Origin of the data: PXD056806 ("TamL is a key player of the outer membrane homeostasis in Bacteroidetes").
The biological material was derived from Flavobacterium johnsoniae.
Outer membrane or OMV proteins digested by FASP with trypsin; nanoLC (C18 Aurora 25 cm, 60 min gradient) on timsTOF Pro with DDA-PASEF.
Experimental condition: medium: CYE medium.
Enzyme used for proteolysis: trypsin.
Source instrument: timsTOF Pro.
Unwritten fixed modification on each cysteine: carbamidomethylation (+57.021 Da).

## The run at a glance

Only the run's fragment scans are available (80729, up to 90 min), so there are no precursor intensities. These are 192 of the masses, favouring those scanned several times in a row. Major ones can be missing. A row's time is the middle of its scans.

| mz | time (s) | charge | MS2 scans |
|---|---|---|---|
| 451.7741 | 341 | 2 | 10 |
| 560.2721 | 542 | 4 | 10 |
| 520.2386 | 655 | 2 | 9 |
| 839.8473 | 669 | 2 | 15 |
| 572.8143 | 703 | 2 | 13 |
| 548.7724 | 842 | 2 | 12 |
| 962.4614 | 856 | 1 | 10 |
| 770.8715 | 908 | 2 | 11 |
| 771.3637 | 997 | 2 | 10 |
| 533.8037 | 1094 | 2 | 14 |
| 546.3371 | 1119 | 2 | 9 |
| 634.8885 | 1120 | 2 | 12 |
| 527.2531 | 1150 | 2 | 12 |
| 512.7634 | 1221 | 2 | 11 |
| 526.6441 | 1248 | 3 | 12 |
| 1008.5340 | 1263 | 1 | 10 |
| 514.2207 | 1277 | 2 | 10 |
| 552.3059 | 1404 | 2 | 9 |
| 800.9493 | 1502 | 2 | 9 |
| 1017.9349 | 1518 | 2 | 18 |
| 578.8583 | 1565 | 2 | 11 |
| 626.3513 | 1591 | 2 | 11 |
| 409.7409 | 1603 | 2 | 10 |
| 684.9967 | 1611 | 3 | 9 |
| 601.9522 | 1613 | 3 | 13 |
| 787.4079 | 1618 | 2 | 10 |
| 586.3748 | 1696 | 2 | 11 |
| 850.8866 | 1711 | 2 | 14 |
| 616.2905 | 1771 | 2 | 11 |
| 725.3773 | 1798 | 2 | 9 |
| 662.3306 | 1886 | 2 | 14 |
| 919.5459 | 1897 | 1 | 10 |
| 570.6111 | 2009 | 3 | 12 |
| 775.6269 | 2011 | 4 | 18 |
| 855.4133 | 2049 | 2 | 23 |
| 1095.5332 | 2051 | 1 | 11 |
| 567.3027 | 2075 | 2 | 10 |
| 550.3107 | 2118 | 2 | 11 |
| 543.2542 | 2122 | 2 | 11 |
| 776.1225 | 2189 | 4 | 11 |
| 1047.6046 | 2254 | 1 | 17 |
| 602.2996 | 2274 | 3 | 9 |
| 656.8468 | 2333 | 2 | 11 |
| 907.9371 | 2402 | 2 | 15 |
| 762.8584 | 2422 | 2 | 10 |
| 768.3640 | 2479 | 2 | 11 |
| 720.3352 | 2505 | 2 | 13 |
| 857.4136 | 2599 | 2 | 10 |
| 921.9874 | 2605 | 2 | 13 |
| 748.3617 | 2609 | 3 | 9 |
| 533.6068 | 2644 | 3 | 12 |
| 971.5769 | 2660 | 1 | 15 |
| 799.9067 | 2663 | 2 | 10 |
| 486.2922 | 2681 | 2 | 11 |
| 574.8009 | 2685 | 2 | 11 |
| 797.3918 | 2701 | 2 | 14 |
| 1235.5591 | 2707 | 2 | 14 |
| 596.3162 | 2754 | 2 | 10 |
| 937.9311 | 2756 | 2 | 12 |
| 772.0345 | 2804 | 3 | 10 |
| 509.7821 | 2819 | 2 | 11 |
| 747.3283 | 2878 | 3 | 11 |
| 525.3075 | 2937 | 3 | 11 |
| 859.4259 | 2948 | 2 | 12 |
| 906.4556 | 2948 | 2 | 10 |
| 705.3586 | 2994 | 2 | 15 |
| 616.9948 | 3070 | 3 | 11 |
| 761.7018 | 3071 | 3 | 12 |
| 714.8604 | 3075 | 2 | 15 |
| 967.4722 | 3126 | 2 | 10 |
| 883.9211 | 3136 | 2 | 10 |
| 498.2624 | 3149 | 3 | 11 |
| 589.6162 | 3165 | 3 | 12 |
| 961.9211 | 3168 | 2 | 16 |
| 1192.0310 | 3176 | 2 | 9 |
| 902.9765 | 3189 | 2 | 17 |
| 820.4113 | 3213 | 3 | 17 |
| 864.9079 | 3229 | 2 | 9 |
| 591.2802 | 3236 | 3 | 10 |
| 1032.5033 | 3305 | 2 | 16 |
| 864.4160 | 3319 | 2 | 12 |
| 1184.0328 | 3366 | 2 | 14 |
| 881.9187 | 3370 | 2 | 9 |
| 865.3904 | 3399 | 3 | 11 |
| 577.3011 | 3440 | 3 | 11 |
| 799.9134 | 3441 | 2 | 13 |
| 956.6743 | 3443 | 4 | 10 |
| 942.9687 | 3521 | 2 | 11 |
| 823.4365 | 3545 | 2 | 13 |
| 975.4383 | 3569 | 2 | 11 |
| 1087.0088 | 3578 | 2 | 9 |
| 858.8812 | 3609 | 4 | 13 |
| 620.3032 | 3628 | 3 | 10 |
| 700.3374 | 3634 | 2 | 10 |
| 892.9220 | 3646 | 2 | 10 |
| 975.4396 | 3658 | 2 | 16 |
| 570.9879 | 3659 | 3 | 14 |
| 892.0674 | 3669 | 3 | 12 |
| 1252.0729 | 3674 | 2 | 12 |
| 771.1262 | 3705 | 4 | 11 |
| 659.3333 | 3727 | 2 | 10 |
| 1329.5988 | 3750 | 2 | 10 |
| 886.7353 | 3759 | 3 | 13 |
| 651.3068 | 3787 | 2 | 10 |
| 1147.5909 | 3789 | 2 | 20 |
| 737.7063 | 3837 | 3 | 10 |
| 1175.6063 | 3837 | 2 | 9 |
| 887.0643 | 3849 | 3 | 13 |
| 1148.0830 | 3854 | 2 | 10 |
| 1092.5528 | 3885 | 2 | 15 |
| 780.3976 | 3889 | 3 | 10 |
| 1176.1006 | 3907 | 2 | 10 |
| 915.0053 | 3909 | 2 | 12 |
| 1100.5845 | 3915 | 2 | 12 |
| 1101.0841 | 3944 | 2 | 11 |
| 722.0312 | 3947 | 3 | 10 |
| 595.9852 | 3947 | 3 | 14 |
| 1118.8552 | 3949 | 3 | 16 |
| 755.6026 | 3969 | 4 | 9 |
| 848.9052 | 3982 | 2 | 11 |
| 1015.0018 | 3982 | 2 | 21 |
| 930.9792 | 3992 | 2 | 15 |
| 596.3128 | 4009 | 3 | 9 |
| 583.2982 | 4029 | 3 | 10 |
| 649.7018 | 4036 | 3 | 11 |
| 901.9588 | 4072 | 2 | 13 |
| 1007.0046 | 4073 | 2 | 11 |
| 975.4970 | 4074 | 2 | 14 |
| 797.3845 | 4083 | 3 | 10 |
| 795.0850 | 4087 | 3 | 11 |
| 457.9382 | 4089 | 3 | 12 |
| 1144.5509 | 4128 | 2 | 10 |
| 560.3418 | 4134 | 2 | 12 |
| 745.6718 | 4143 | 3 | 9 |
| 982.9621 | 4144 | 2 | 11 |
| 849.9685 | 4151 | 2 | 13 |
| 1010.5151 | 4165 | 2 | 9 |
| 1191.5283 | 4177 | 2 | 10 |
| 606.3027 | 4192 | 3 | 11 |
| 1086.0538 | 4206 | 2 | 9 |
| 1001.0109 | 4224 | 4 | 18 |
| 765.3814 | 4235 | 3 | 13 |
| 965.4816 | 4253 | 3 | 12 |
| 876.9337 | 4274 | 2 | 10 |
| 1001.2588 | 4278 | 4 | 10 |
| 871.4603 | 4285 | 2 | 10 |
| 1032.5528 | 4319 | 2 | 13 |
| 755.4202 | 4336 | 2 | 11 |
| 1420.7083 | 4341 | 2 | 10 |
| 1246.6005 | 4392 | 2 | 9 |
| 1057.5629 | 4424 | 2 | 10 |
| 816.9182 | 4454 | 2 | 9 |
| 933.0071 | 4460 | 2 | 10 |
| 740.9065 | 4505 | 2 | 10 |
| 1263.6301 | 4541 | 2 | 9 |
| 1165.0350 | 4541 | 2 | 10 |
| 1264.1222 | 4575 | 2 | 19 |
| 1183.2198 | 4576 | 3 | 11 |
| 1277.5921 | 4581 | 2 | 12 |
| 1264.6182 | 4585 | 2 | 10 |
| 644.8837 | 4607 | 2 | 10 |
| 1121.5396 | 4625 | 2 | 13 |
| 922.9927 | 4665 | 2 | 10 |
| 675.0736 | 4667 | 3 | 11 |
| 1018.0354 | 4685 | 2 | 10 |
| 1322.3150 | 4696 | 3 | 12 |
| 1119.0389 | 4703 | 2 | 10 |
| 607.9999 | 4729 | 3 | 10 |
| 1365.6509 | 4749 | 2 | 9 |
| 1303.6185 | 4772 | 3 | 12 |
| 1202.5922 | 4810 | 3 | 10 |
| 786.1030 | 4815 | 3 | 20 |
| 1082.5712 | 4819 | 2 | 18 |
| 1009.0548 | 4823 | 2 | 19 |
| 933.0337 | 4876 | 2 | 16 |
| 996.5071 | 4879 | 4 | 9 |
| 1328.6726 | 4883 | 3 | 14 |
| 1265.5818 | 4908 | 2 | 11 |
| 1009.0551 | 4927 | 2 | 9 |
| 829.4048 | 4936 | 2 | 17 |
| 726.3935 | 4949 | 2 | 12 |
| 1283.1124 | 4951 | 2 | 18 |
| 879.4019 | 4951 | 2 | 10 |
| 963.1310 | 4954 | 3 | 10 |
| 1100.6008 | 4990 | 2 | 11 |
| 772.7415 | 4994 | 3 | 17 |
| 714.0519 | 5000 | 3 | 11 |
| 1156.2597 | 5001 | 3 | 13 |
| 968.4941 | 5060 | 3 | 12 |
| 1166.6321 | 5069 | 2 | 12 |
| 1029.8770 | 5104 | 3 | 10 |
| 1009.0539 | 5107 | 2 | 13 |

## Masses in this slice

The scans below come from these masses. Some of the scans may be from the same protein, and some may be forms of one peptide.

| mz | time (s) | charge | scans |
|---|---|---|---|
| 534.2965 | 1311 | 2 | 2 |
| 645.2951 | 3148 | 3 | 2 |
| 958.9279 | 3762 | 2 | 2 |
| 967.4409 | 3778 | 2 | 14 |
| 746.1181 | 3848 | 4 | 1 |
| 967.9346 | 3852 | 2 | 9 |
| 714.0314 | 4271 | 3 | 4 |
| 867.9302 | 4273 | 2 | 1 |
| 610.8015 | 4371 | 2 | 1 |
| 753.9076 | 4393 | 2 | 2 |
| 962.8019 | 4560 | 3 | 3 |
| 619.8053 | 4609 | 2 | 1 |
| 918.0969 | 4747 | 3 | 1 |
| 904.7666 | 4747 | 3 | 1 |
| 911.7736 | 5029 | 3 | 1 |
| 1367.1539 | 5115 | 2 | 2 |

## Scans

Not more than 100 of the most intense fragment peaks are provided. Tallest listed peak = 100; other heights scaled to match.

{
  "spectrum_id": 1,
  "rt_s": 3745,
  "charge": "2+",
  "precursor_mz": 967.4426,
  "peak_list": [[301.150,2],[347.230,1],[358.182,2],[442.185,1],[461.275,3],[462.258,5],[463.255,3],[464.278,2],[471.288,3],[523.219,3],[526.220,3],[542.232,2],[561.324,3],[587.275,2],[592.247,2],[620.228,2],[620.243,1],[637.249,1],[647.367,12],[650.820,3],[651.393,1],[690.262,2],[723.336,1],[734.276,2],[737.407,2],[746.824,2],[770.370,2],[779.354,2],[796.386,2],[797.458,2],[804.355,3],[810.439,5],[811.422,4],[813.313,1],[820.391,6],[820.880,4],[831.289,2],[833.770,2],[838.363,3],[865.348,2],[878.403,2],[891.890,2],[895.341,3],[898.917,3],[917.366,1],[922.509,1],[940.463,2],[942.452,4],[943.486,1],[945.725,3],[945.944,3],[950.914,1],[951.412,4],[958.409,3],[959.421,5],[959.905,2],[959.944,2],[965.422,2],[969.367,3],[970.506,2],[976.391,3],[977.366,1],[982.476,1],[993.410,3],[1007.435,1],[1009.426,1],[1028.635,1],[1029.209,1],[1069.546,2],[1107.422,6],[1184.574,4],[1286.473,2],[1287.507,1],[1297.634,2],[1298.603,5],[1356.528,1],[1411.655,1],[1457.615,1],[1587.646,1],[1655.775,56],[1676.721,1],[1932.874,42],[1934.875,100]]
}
ID: YDPFNNNQMYSVNSIK (high, 99%)
From: SusC-like TonB-dependent receptor (Fjoh_0403, A5FMY7)
Fragment matches:
1655.775  y14
647.367  y6
1107.422  b9-NH3
810.439  y7
461.275  y4
523.219  b4
993.410  b8
976.391  b8-NH3
865.348  b7
301.150  internal SVN
1297.634  y11
1069.546  y9
734.276  b6-NH3
620.228  b5-NH3
1287.507  b10
637.249  b5
1411.655  y12
347.230  y3
1356.528  b11-H2O
1587.646  b13

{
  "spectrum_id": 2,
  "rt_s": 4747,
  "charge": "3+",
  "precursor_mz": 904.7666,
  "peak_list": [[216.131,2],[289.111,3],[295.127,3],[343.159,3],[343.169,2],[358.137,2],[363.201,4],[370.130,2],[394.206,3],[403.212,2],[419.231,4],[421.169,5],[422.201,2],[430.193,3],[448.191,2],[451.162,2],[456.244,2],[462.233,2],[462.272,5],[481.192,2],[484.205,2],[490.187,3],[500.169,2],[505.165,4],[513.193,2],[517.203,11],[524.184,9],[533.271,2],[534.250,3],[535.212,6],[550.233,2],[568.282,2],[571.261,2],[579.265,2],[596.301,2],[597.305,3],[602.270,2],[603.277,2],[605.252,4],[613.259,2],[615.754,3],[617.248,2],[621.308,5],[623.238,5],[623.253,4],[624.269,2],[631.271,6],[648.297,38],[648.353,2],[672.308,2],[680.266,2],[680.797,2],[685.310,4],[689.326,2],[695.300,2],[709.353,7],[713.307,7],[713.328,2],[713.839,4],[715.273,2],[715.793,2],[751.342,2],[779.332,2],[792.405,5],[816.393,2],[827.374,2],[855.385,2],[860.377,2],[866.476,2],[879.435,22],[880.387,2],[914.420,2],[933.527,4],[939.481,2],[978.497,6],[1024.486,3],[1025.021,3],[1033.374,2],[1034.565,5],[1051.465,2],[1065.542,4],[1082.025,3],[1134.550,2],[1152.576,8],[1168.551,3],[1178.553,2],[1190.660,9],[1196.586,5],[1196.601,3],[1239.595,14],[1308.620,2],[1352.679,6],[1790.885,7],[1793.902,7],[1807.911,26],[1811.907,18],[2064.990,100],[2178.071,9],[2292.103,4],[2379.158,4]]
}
ID: DAFSNLPADDNSLISSSVSGSWVFS[-18.0106]K (fairly high, 90%)
From: SusC-like TonB-dependent receptor (Fjoh_0403, A5FMY7)
Fragment matches:
2064.990  y20
648.297  b6
879.435  y8
1239.595  y12
517.203  b5-H2O
2178.071  y21
1152.576  y11
978.497  y9
535.212  b5
631.271  b6-NH3
1352.679  y13
792.405  y7
462.272  y4
421.169  b4
2379.158  y23
363.201  y3
2292.103  y22
1065.542  y10
1024.486  y20-NH3^2
430.193  internal DNSL
462.233  internal FSNL
513.193  internal PADDN
648.353  y5
216.131  y2
568.282  y11-NH3^2
533.271  y10^2
1134.550  y11-H2O
816.393  b8

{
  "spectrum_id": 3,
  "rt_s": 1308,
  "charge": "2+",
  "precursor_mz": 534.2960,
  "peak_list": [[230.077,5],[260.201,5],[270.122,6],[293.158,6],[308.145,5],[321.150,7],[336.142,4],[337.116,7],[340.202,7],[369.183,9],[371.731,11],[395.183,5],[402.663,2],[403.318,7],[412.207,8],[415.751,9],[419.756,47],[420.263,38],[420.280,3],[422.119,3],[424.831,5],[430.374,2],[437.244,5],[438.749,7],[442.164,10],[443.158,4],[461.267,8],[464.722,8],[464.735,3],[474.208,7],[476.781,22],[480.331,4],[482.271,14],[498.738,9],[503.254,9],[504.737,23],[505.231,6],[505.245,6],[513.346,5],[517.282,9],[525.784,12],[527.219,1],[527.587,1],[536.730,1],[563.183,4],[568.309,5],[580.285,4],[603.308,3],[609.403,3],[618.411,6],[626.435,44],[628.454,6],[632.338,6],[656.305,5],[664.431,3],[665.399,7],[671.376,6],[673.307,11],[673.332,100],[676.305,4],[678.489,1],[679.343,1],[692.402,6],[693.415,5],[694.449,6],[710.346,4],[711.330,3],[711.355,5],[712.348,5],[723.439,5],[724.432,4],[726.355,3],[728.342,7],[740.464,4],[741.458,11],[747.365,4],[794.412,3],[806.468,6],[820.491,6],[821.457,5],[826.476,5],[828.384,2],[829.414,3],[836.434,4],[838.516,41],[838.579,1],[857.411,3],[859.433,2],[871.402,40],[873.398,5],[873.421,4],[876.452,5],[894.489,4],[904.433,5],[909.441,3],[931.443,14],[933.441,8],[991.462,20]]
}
ID: N[+0.9840]NPDLRPIK (fairly high, 95%); NN[+0.9840]PDLRPIK (very low, 5%)
The peaks do not settle the modification site.
From: SusC-like TonB-dependent receptor (Fjoh_0403, A5FMY7)
Fragment matches (first sequence):
419.756  y7^2
626.435  y5
838.516  y7
476.781  y8^2
482.271  internal PDLR
525.784  precursor-NH3^2
741.458  y6
442.164  b4
820.491  y7-H2O
513.346  y4
260.201  y2
723.439  y6-H2O
230.077  b2
724.432  y6-NH3
480.331  internal LRPI
711.330  b6
609.403  y5-NH3

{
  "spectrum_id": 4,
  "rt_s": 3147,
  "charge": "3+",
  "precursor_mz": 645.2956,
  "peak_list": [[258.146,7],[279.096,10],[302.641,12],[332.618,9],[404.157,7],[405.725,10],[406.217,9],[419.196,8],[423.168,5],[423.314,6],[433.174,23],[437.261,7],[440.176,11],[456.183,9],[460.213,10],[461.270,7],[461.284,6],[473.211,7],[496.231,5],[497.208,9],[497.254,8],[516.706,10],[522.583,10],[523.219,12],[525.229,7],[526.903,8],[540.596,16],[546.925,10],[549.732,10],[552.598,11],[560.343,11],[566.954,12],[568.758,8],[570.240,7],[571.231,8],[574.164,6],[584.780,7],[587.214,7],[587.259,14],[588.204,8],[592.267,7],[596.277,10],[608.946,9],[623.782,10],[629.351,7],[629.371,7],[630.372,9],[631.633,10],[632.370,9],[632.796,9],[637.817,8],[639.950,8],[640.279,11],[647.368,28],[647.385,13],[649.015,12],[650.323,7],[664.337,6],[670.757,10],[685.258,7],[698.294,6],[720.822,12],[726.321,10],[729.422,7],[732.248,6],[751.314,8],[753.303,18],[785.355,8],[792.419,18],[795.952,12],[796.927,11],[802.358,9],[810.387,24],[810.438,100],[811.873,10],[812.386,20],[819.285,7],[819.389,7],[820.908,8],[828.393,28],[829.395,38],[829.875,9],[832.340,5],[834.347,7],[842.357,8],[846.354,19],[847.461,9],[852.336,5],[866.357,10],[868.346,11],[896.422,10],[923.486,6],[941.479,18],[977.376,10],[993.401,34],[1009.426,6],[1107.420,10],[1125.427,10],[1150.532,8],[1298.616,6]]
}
The same neutral mass as scan 1, at another charge, but 10 min earlier. Recurring here: that scan's b4, b8, y4, y6 and y7.
ID: YDPFNNNQMYSVNSIK (high, 99%)
From: SusC-like TonB-dependent receptor (Fjoh_0403, A5FMY7)
Fragment matches:
810.438  y7
993.401  b8
828.393  y14^2
647.368  y6
941.479  y8
792.419  y7-H2O
587.259  internal PFNNN
523.219  b4
560.343  y5
552.598  y14^3
1107.420  b9-NH3
279.096  b2
405.725  y7^2
751.314  b6
473.211  internal PFNN
629.371  y6-H2O
819.389  y14-H2O^2
461.270  y4
423.168  internal QMY

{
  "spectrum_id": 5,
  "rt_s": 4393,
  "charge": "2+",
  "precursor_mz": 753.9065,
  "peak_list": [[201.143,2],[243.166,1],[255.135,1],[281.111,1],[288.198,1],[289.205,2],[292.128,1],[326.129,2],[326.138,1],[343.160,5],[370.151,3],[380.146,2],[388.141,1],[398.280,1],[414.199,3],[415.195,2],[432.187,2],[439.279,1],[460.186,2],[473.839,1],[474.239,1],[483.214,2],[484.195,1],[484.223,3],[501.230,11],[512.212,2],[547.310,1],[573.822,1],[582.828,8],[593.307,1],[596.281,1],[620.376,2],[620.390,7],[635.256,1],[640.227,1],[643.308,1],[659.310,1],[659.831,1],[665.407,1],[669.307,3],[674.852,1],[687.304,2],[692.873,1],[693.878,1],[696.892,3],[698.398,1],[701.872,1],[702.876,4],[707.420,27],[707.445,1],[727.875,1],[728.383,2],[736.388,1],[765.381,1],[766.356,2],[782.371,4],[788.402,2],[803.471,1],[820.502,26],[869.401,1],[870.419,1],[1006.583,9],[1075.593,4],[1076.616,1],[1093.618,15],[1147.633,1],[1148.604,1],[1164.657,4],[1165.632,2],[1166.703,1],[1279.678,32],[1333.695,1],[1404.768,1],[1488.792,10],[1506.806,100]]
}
ID: NIDASWLSFGKLR (high, 99%)
From: SusC-like TonB-dependent receptor (Fjoh_0403, A5FMY7)
Fragment matches:
1506.806  precursor
1279.678  y11
707.420  y6
820.502  y7
1093.618  y9
501.230  b5
1006.583  y8
582.828  y10^2
620.390  y5
343.160  b3
1075.593  y9-H2O
782.371  b7-H2O
1164.657  y10
669.307  b6-H2O
696.892  y12^2
414.199  b4
483.214  b5-H2O
687.304  b6
460.186  internal DASW
573.822  y10-H2O^2
547.310  y9^2
1147.633  y10-NH3
292.128  internal SFG
326.138  b3-NH3
803.471  y7-NH3
288.198  y2
659.310  a6

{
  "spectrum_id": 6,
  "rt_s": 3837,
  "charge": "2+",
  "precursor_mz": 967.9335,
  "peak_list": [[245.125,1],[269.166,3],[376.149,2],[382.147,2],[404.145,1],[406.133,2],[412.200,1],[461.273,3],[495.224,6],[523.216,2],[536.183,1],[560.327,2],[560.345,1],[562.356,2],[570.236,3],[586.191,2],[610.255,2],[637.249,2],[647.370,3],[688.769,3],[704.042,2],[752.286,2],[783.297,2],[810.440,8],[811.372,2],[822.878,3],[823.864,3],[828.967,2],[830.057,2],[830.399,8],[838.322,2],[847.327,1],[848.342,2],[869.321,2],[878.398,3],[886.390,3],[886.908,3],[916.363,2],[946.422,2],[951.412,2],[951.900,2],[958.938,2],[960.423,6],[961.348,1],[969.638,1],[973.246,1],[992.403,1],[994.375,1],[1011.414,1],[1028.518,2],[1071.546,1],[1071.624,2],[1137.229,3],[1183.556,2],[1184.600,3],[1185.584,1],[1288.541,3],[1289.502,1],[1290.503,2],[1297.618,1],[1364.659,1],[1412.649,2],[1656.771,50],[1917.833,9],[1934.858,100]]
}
Relative to scan 1, the neutral mass is about 0.98 Da heavier. The peaks in common include that scan's b4, y4, y6, y7 and y11. Moved by the same mass: that scan's b8 to 994.375, y12 to 1412.649, y14 to 1656.771.
ID: YDPFN[+0.9840]NNQMYSVNSIK (fairly high, 85%); YDPFNN[+0.9840]NQMYSVNSIK (very low, 15%)
The peaks do not settle the modification site.
From: SusC-like TonB-dependent receptor (Fjoh_0403, A5FMY7)
Fragment matches (first sequence):
1934.858  precursor
1656.771  y14
810.440  y7
495.224  a4
647.370  y6
461.273  y4
886.390  y15^2
523.216  b4
958.938  precursor-H2O^2
1412.649  y12
752.286  b6
1183.556  y10
376.149  b3
1297.618  y11
560.345  y5
994.375  b8

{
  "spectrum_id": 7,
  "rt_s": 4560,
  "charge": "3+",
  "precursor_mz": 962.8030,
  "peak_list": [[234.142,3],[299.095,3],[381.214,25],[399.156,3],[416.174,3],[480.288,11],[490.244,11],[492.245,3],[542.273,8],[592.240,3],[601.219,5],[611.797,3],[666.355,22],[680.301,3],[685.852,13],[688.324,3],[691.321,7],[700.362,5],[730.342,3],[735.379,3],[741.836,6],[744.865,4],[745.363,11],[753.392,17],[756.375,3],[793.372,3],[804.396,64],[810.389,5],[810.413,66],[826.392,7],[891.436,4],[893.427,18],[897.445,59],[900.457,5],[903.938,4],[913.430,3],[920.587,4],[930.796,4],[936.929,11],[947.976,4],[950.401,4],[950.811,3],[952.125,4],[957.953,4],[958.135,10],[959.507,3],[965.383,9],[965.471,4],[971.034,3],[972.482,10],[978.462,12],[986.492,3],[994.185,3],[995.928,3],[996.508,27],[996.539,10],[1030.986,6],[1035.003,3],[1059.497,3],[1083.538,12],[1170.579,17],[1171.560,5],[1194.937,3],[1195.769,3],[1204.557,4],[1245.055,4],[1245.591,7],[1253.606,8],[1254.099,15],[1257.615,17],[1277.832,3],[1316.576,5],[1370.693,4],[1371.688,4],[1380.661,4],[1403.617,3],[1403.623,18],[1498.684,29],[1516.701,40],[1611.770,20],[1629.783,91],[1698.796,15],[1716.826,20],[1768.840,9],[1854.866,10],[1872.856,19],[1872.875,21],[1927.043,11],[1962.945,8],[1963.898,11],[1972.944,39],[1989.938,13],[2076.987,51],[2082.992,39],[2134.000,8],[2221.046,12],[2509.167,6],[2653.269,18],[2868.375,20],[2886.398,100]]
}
ID: RDAFSNLPADDNSLISSSVSGSWVFSK (high, 99%)
From: SusC-like TonB-dependent receptor (Fjoh_0403, A5FMY7)
Fragment matches:
2886.398  precursor
1629.783  b15
810.413  y7
804.396  b7
897.445  y8
2076.987  b20
1516.701  b14
2082.992  y20
1972.944  b19-NH3
1498.684  b14-H2O
996.508  y9
381.214  y3
666.355  y5
1872.875  b18-H2O
1716.826  b16
1611.770  b15-H2O
893.427  b17-H2O^2
2653.269  b25
1170.579  y11
753.392  y6
1257.615  y12
1698.796  b16-H2O
1254.099  b24^2 iso1
685.852  y13^2
1989.938  b19
1083.538  y10
2221.046  b22
480.288  y4
490.244  b4
936.929  b18-H2O^2
972.482  b9
2134.000  b21
542.273  y10^2
1253.606  b24^2
691.321  b6
1316.576  b12
900.457  y17^2
891.436  y17-H2O^2
1371.688  y13 iso1
1370.693  y13
957.953  y18^2
986.492  b19-H2O^2
234.142  y2
793.372  y7-NH3
735.379  y6-H2O
1403.617  b13

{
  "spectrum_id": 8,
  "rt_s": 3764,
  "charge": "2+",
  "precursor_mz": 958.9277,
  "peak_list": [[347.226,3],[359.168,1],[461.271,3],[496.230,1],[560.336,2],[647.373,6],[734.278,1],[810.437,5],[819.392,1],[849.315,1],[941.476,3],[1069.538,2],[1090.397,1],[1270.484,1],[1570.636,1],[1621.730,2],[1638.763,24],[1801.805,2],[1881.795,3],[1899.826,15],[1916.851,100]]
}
ID: YDPFNN[-17.0265]NQMYSVNSIK (very low, 25%); YDPFN[-17.0265]NNQMYSVNSIK (very low, 25%); YDPFNNN[-17.0265]QMYSVNSIK (very low, 20%); none of these (very low, 30%)
The peaks do not settle the modification site.
From: SusC-like TonB-dependent receptor (Fjoh_0403, A5FMY7), if the peptide is right
Fragment matches (first sequence):
1916.851  precursor
1638.763  y14
647.373  y6
810.437  y7
941.476  y8
461.271  y4
347.226  y3
1621.730  y14-NH3
1069.538  y9
560.336  y5
1570.636  b13
1270.484  b10
1090.397  b9-NH3
734.278  b6

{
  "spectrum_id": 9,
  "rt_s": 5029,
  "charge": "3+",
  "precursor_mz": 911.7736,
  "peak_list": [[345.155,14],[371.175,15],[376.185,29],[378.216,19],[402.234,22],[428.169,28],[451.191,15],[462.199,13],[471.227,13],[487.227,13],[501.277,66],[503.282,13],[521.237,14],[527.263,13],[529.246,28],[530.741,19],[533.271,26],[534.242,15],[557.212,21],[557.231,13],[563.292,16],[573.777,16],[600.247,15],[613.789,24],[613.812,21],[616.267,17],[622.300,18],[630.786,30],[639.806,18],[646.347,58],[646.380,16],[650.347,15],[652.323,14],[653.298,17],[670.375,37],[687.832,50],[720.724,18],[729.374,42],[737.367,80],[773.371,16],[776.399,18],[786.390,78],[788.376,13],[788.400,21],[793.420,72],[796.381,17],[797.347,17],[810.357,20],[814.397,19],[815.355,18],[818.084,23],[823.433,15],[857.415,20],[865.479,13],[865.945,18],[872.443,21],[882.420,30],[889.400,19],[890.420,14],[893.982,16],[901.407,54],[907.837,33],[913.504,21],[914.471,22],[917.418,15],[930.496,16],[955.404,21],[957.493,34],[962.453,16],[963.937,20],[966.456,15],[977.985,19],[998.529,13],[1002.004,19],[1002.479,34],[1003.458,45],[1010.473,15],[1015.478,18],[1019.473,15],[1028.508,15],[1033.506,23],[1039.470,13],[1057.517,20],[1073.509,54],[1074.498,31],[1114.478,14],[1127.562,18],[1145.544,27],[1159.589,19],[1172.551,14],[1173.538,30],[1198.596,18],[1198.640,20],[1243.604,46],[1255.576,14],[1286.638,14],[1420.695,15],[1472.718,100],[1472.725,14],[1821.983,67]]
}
ID: TSVNSYYASASLGFLDTYFIDATAR (fairly high, 90%)
From: SusC-like TonB-dependent receptor (Fjoh_0403, A5FMY7)
Fragment matches:
1472.718  y13-NH3
793.420  y7
646.347  y6
533.271  y5
872.443  y16-NH3^2
955.404  b9-H2O
1057.517  y9
815.355  b7
776.399  y7-NH3
797.347  b7-H2O
1172.551  y10
1114.478  b11-NH3
471.227  b5-H2O

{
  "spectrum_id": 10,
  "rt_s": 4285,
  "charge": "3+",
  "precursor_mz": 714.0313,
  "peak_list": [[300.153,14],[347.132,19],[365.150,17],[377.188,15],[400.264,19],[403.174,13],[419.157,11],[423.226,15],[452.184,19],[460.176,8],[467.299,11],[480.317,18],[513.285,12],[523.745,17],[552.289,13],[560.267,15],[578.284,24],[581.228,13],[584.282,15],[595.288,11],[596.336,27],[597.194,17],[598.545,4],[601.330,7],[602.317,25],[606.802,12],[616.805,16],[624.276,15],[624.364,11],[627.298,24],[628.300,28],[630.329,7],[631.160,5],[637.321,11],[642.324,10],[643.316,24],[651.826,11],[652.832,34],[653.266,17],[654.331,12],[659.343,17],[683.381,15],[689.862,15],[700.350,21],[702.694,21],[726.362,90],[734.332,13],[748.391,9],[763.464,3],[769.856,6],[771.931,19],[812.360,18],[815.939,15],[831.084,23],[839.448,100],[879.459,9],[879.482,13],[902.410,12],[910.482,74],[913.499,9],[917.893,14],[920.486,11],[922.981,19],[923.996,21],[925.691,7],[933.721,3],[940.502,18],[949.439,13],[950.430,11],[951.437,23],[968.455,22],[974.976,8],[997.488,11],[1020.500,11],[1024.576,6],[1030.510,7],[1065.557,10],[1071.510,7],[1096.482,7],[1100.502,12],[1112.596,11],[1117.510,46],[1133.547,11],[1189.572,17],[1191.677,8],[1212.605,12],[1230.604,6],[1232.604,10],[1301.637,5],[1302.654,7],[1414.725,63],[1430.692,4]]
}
ID: GGYSESPLGTPALALVDTYTK (fairly high, 90%)
From: SusC-like TonB-dependent receptor (Fjoh_0403, A5FMY7)
Fragment matches:
839.448  y7
726.362  y6
910.482  y8
1414.725  b15
1117.510  b12
596.336  y11^2
627.298  y5
347.132  b4-H2O
771.931  y15-NH3^2
922.981  y18-H2O^2
365.150  b4
949.439  b10
581.228  b6
1212.605  b13-H2O
879.459  y17-H2O^2
1191.677  y11
1230.604  b13
1301.637  b14

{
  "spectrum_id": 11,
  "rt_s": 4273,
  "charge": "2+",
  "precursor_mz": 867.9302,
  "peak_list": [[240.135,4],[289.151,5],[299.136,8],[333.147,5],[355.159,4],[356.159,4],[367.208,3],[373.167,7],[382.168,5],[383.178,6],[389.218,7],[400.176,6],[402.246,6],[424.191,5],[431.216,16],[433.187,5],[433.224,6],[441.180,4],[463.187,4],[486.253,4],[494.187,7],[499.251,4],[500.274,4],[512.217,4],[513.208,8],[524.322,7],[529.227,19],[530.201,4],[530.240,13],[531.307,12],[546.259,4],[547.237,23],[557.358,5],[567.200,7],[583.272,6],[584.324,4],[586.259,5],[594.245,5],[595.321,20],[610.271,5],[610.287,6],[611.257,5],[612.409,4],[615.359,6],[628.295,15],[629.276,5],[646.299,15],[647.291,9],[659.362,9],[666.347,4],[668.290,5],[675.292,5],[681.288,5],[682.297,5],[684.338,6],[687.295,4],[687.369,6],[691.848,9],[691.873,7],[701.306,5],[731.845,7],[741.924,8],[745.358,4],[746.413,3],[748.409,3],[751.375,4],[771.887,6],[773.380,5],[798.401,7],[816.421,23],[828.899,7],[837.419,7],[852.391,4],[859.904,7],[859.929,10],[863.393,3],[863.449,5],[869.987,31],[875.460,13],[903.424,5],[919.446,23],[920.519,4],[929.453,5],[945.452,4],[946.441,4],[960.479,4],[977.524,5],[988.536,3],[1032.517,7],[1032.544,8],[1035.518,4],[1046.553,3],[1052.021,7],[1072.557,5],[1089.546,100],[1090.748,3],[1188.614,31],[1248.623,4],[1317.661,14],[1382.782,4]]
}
ID: not identified

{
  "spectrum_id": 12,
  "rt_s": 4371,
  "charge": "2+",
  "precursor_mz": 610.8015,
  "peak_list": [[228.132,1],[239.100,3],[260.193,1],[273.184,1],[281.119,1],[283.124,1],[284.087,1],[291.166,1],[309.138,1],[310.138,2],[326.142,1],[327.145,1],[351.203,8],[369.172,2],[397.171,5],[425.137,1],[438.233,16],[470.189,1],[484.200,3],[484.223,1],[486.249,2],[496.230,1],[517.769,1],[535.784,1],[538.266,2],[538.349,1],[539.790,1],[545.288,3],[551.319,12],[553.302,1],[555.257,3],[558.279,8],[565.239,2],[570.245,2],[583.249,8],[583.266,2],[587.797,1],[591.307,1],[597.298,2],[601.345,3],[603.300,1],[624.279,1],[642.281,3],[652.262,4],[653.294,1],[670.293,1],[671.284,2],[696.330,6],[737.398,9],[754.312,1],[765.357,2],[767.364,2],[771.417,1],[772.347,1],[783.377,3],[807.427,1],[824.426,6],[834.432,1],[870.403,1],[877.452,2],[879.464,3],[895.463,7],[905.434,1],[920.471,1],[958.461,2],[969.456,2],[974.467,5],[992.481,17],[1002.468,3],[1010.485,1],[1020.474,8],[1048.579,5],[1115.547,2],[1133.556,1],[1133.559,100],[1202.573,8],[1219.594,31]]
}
ID: N[-17.0265]IDASWLSFGK (medium, 75%); none of these (very low, 25%)
From: SusC-like TonB-dependent receptor (Fjoh_0403, A5FMY7), if the peptide is right
Fragment matches:
992.481  y9-H2O
438.233  y4
551.319  y5
737.398  y6
351.203  y3
895.463  y8
824.426  y7
397.171  b4
652.262  b6-H2O
484.200  b5
783.377  b7
765.357  b7-H2O
877.452  y8-H2O
870.403  b8
1010.485  y9
670.293  b6

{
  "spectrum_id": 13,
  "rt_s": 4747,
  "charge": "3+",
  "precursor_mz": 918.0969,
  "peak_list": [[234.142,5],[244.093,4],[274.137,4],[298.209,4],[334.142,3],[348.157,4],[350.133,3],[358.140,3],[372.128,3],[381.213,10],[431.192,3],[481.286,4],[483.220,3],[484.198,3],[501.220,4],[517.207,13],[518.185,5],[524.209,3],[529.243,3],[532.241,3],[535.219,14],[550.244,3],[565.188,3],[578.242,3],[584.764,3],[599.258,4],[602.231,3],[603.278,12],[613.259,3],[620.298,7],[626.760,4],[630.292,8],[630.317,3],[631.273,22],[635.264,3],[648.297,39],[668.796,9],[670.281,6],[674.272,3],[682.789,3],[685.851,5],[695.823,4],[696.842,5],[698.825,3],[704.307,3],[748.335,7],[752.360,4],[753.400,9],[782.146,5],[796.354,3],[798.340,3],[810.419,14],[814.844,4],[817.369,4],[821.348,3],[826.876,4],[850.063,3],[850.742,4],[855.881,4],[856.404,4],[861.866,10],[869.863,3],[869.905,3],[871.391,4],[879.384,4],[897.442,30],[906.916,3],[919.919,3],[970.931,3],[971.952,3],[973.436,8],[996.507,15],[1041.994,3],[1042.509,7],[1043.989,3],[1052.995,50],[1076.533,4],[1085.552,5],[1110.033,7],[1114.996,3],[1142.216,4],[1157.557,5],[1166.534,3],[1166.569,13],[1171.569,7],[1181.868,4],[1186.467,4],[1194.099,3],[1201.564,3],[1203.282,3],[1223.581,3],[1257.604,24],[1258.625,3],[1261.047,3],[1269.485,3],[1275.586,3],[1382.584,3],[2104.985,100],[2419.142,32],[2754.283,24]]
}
Compared with scan 2, this peptide measures about 39.99 Da heavier. Shared peaks include scan 2's b5 and b6. Moved by the same mass: scan 2's y20 to 2104.985, y23 to 2419.142.
ID: DAFSNLPADDNSLISSSVSGSWVFSK and a sodium ion in place of a proton (+21.982 Da), position not fixed by the fragments (fairly high, 90%)
From: SusC-like TonB-dependent receptor (Fjoh_0403, A5FMY7)
Fragment matches:
2104.985  y20
1052.995  y20^2
648.297  b6
2419.142  y23
897.442  y8
1257.604  y12
631.273  b6-NH3
996.507  y9
535.219  b5
810.419  y7
1166.569  y22^2
517.207  b5-H2O
381.213  y3
753.400  y6
630.292  b6-H2O
620.298  y12-H2O^2
234.142  y2
685.851  y13^2
1157.557  y22-H2O^2
518.185  b5-NH3
274.137  internal SSV
1043.989  y20-H2O^2
1201.564  y23-NH3^2
334.142  b3
1382.584  b13
1269.485  b12

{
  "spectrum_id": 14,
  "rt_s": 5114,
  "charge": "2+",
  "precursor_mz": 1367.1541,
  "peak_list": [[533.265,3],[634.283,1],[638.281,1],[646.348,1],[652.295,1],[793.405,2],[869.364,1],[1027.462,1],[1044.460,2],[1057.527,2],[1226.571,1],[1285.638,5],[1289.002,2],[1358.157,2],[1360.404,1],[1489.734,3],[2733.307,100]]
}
The same neutral mass as scan 9, in a different charge state. The peaks in common include that scan's y5, y6 and y9.
ID: TSVNSYYASASLGFLDTYFIDATAR (fairly high, 90%)
From: SusC-like TonB-dependent receptor (Fjoh_0403, A5FMY7)
Fragment matches:
2733.307  precursor
1285.638  y11
1489.734  y13
533.265  y5
1358.157  precursor-H2O^2
1057.527  y9
1044.460  b10
1226.571  b12-H2O
646.348  y6
634.283  b6-H2O
869.364  b8-NH3
652.295  b6

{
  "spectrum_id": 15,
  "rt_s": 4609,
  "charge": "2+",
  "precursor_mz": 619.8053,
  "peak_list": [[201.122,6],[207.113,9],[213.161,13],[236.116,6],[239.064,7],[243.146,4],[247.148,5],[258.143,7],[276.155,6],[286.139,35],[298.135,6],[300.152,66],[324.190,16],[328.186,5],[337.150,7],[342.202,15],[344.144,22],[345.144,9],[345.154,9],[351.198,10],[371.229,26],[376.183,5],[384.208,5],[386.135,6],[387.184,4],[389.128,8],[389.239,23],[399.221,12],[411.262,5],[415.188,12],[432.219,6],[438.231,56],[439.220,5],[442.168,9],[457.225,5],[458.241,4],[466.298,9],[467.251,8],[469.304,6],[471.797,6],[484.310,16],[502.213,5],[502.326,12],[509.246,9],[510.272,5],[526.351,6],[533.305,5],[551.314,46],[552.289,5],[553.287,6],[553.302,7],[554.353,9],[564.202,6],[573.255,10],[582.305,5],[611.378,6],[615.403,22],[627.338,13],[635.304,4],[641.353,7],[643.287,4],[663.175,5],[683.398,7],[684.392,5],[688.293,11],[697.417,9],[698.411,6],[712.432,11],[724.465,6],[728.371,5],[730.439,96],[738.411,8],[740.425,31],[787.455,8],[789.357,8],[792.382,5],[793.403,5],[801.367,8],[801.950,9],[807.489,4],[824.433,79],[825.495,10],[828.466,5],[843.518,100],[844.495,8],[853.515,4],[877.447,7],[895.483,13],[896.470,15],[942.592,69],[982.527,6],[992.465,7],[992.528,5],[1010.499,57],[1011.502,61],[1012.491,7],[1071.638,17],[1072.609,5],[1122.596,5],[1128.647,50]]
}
ID: N[+0.9840]IDASWLSFGK (high, 98%)
From: SusC-like TonB-dependent receptor (Fjoh_0403, A5FMY7)
Fragment matches:
824.433  y7
1011.502  y9 iso1
1010.499  y9
438.231  y4
551.314  y5
344.144  b3
895.483  y8
415.188  b4
688.293  b6
351.198  y3
345.154  internal ASW
801.367  b7
992.465  y9-H2O
877.447  y8-H2O
201.122  a2
553.287  y10-H2O^2
502.213  b5
533.305  y5-H2O
387.184  a4
458.241  internal ASWL

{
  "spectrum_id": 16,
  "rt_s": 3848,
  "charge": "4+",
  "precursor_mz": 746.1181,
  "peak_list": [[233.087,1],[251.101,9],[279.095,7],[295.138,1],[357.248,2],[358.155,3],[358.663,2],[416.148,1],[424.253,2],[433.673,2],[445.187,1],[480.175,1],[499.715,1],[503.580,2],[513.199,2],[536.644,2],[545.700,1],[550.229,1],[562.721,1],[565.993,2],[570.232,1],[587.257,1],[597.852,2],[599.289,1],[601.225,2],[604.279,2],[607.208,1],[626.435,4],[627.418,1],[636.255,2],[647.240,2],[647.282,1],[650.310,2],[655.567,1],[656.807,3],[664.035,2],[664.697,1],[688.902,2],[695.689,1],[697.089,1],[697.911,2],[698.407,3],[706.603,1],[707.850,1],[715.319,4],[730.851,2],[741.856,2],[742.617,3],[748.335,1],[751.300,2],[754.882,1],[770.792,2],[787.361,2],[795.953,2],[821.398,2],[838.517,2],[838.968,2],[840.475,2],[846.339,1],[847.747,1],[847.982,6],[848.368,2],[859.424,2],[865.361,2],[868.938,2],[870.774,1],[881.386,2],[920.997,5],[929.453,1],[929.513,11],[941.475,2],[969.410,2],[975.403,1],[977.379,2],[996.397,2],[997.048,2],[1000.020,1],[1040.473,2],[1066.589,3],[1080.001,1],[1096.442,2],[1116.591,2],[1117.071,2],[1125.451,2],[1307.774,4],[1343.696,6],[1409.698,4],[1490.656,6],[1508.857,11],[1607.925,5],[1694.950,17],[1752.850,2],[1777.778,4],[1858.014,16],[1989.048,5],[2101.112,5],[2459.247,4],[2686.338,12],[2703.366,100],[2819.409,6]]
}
Compared with scan 1, this peptide measures about 1047.57 Da heavier. Moved by the same mass: scan 1's y4 to 1508.857 (y13 here), y6 to 1694.950 (y15 here), y7 to 1858.014 (y16 here), y12 to 2459.247 (y21 here), y14 to 2703.366 (y23 here).
ID: YDPFNNNQMYSVNSIKNNPDLRPIK (high, 99%)
From: SusC-like TonB-dependent receptor (Fjoh_0403, A5FMY7)
Fragment matches:
2703.366  y23
1694.950  y15
1858.014  y16
2686.338  y23-NH3
929.513  y16^2
1508.857  y13
251.101  a2
279.095  b2
847.982  y15^2
1989.048  y17
1607.925  y14
920.997  y16-NH3^2
626.435  y5
1307.774  y11
1409.698  y24^2
715.319  internal PFNNNQ
2459.247  y21
1066.589  y9
698.407  y12^2 iso1
536.644  y14^3
597.852  y10^2
697.911  y12^2
838.517  y7
357.248  y3
795.953  y14-NH3^2
751.300  b6
838.968  y15-H2O^2
688.902  y12-H2O^2
741.856  precursor-NH3^4
587.257  internal PFNNN
975.403  b8-H2O

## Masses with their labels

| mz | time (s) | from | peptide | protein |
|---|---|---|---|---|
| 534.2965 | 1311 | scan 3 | N[+0.9840]NPDLRPIK (site uncertain) | SusC-like TonB-dependent receptor (A5FMY7) |
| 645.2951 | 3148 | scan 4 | YDPFNNNQMYSVNSIK | SusC-like TonB-dependent receptor (A5FMY7) |
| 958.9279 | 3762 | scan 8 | YDPFNN[-17.0265]NQMYSVNSIK (only a guess) | SusC-like TonB-dependent receptor (A5FMY7), if the peptide is right |
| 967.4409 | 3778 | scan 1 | YDPFNNNQMYSVNSIK | SusC-like TonB-dependent receptor (A5FMY7) |
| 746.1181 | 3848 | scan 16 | YDPFNNNQMYSVNSIKNNPDLRPIK | SusC-like TonB-dependent receptor (A5FMY7) |
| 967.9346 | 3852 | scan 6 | YDPFN[+0.9840]NNQMYSVNSIK (site uncertain) | SusC-like TonB-dependent receptor (A5FMY7) |
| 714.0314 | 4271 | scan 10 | GGYSESPLGTPALALVDTYTK | SusC-like TonB-dependent receptor (A5FMY7) |
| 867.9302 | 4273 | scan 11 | no label | - |
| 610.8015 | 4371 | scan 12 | N[-17.0265]IDASWLSFGK (uncertain) | SusC-like TonB-dependent receptor (A5FMY7), if the peptide is right |
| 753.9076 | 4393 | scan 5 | NIDASWLSFGKLR | SusC-like TonB-dependent receptor (A5FMY7) |
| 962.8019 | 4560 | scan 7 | RDAFSNLPADDNSLISSSVSGSWVFSK | SusC-like TonB-dependent receptor (A5FMY7) |
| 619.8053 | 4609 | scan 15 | N[+0.9840]IDASWLSFGK | SusC-like TonB-dependent receptor (A5FMY7) |
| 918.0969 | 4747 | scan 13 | DAFSNLPADDNSLISSSVSGSWVFSK, carrying a sodium ion in place of a proton (+21.982 Da) at an undetermined site | SusC-like TonB-dependent receptor (A5FMY7) |
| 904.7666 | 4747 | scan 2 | DAFSNLPADDNSLISSSVSGSWVFS[-18.0106]K | SusC-like TonB-dependent receptor (A5FMY7) |
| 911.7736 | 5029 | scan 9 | TSVNSYYASASLGFLDTYFIDATAR | SusC-like TonB-dependent receptor (A5FMY7) |
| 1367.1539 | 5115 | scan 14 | TSVNSYYASASLGFLDTYFIDATAR | SusC-like TonB-dependent receptor (A5FMY7) |

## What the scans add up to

- Scans 1, 2, 3, 4, 5, 6, 7, 9, 10, 13, 14, 15 and 16: 9 peptides of SusC-like TonB-dependent receptor (Fjoh_0403, A5FMY7). These scans cover residues 631-741 of its 1083 residues. Scans 8 and 12 may belong here too.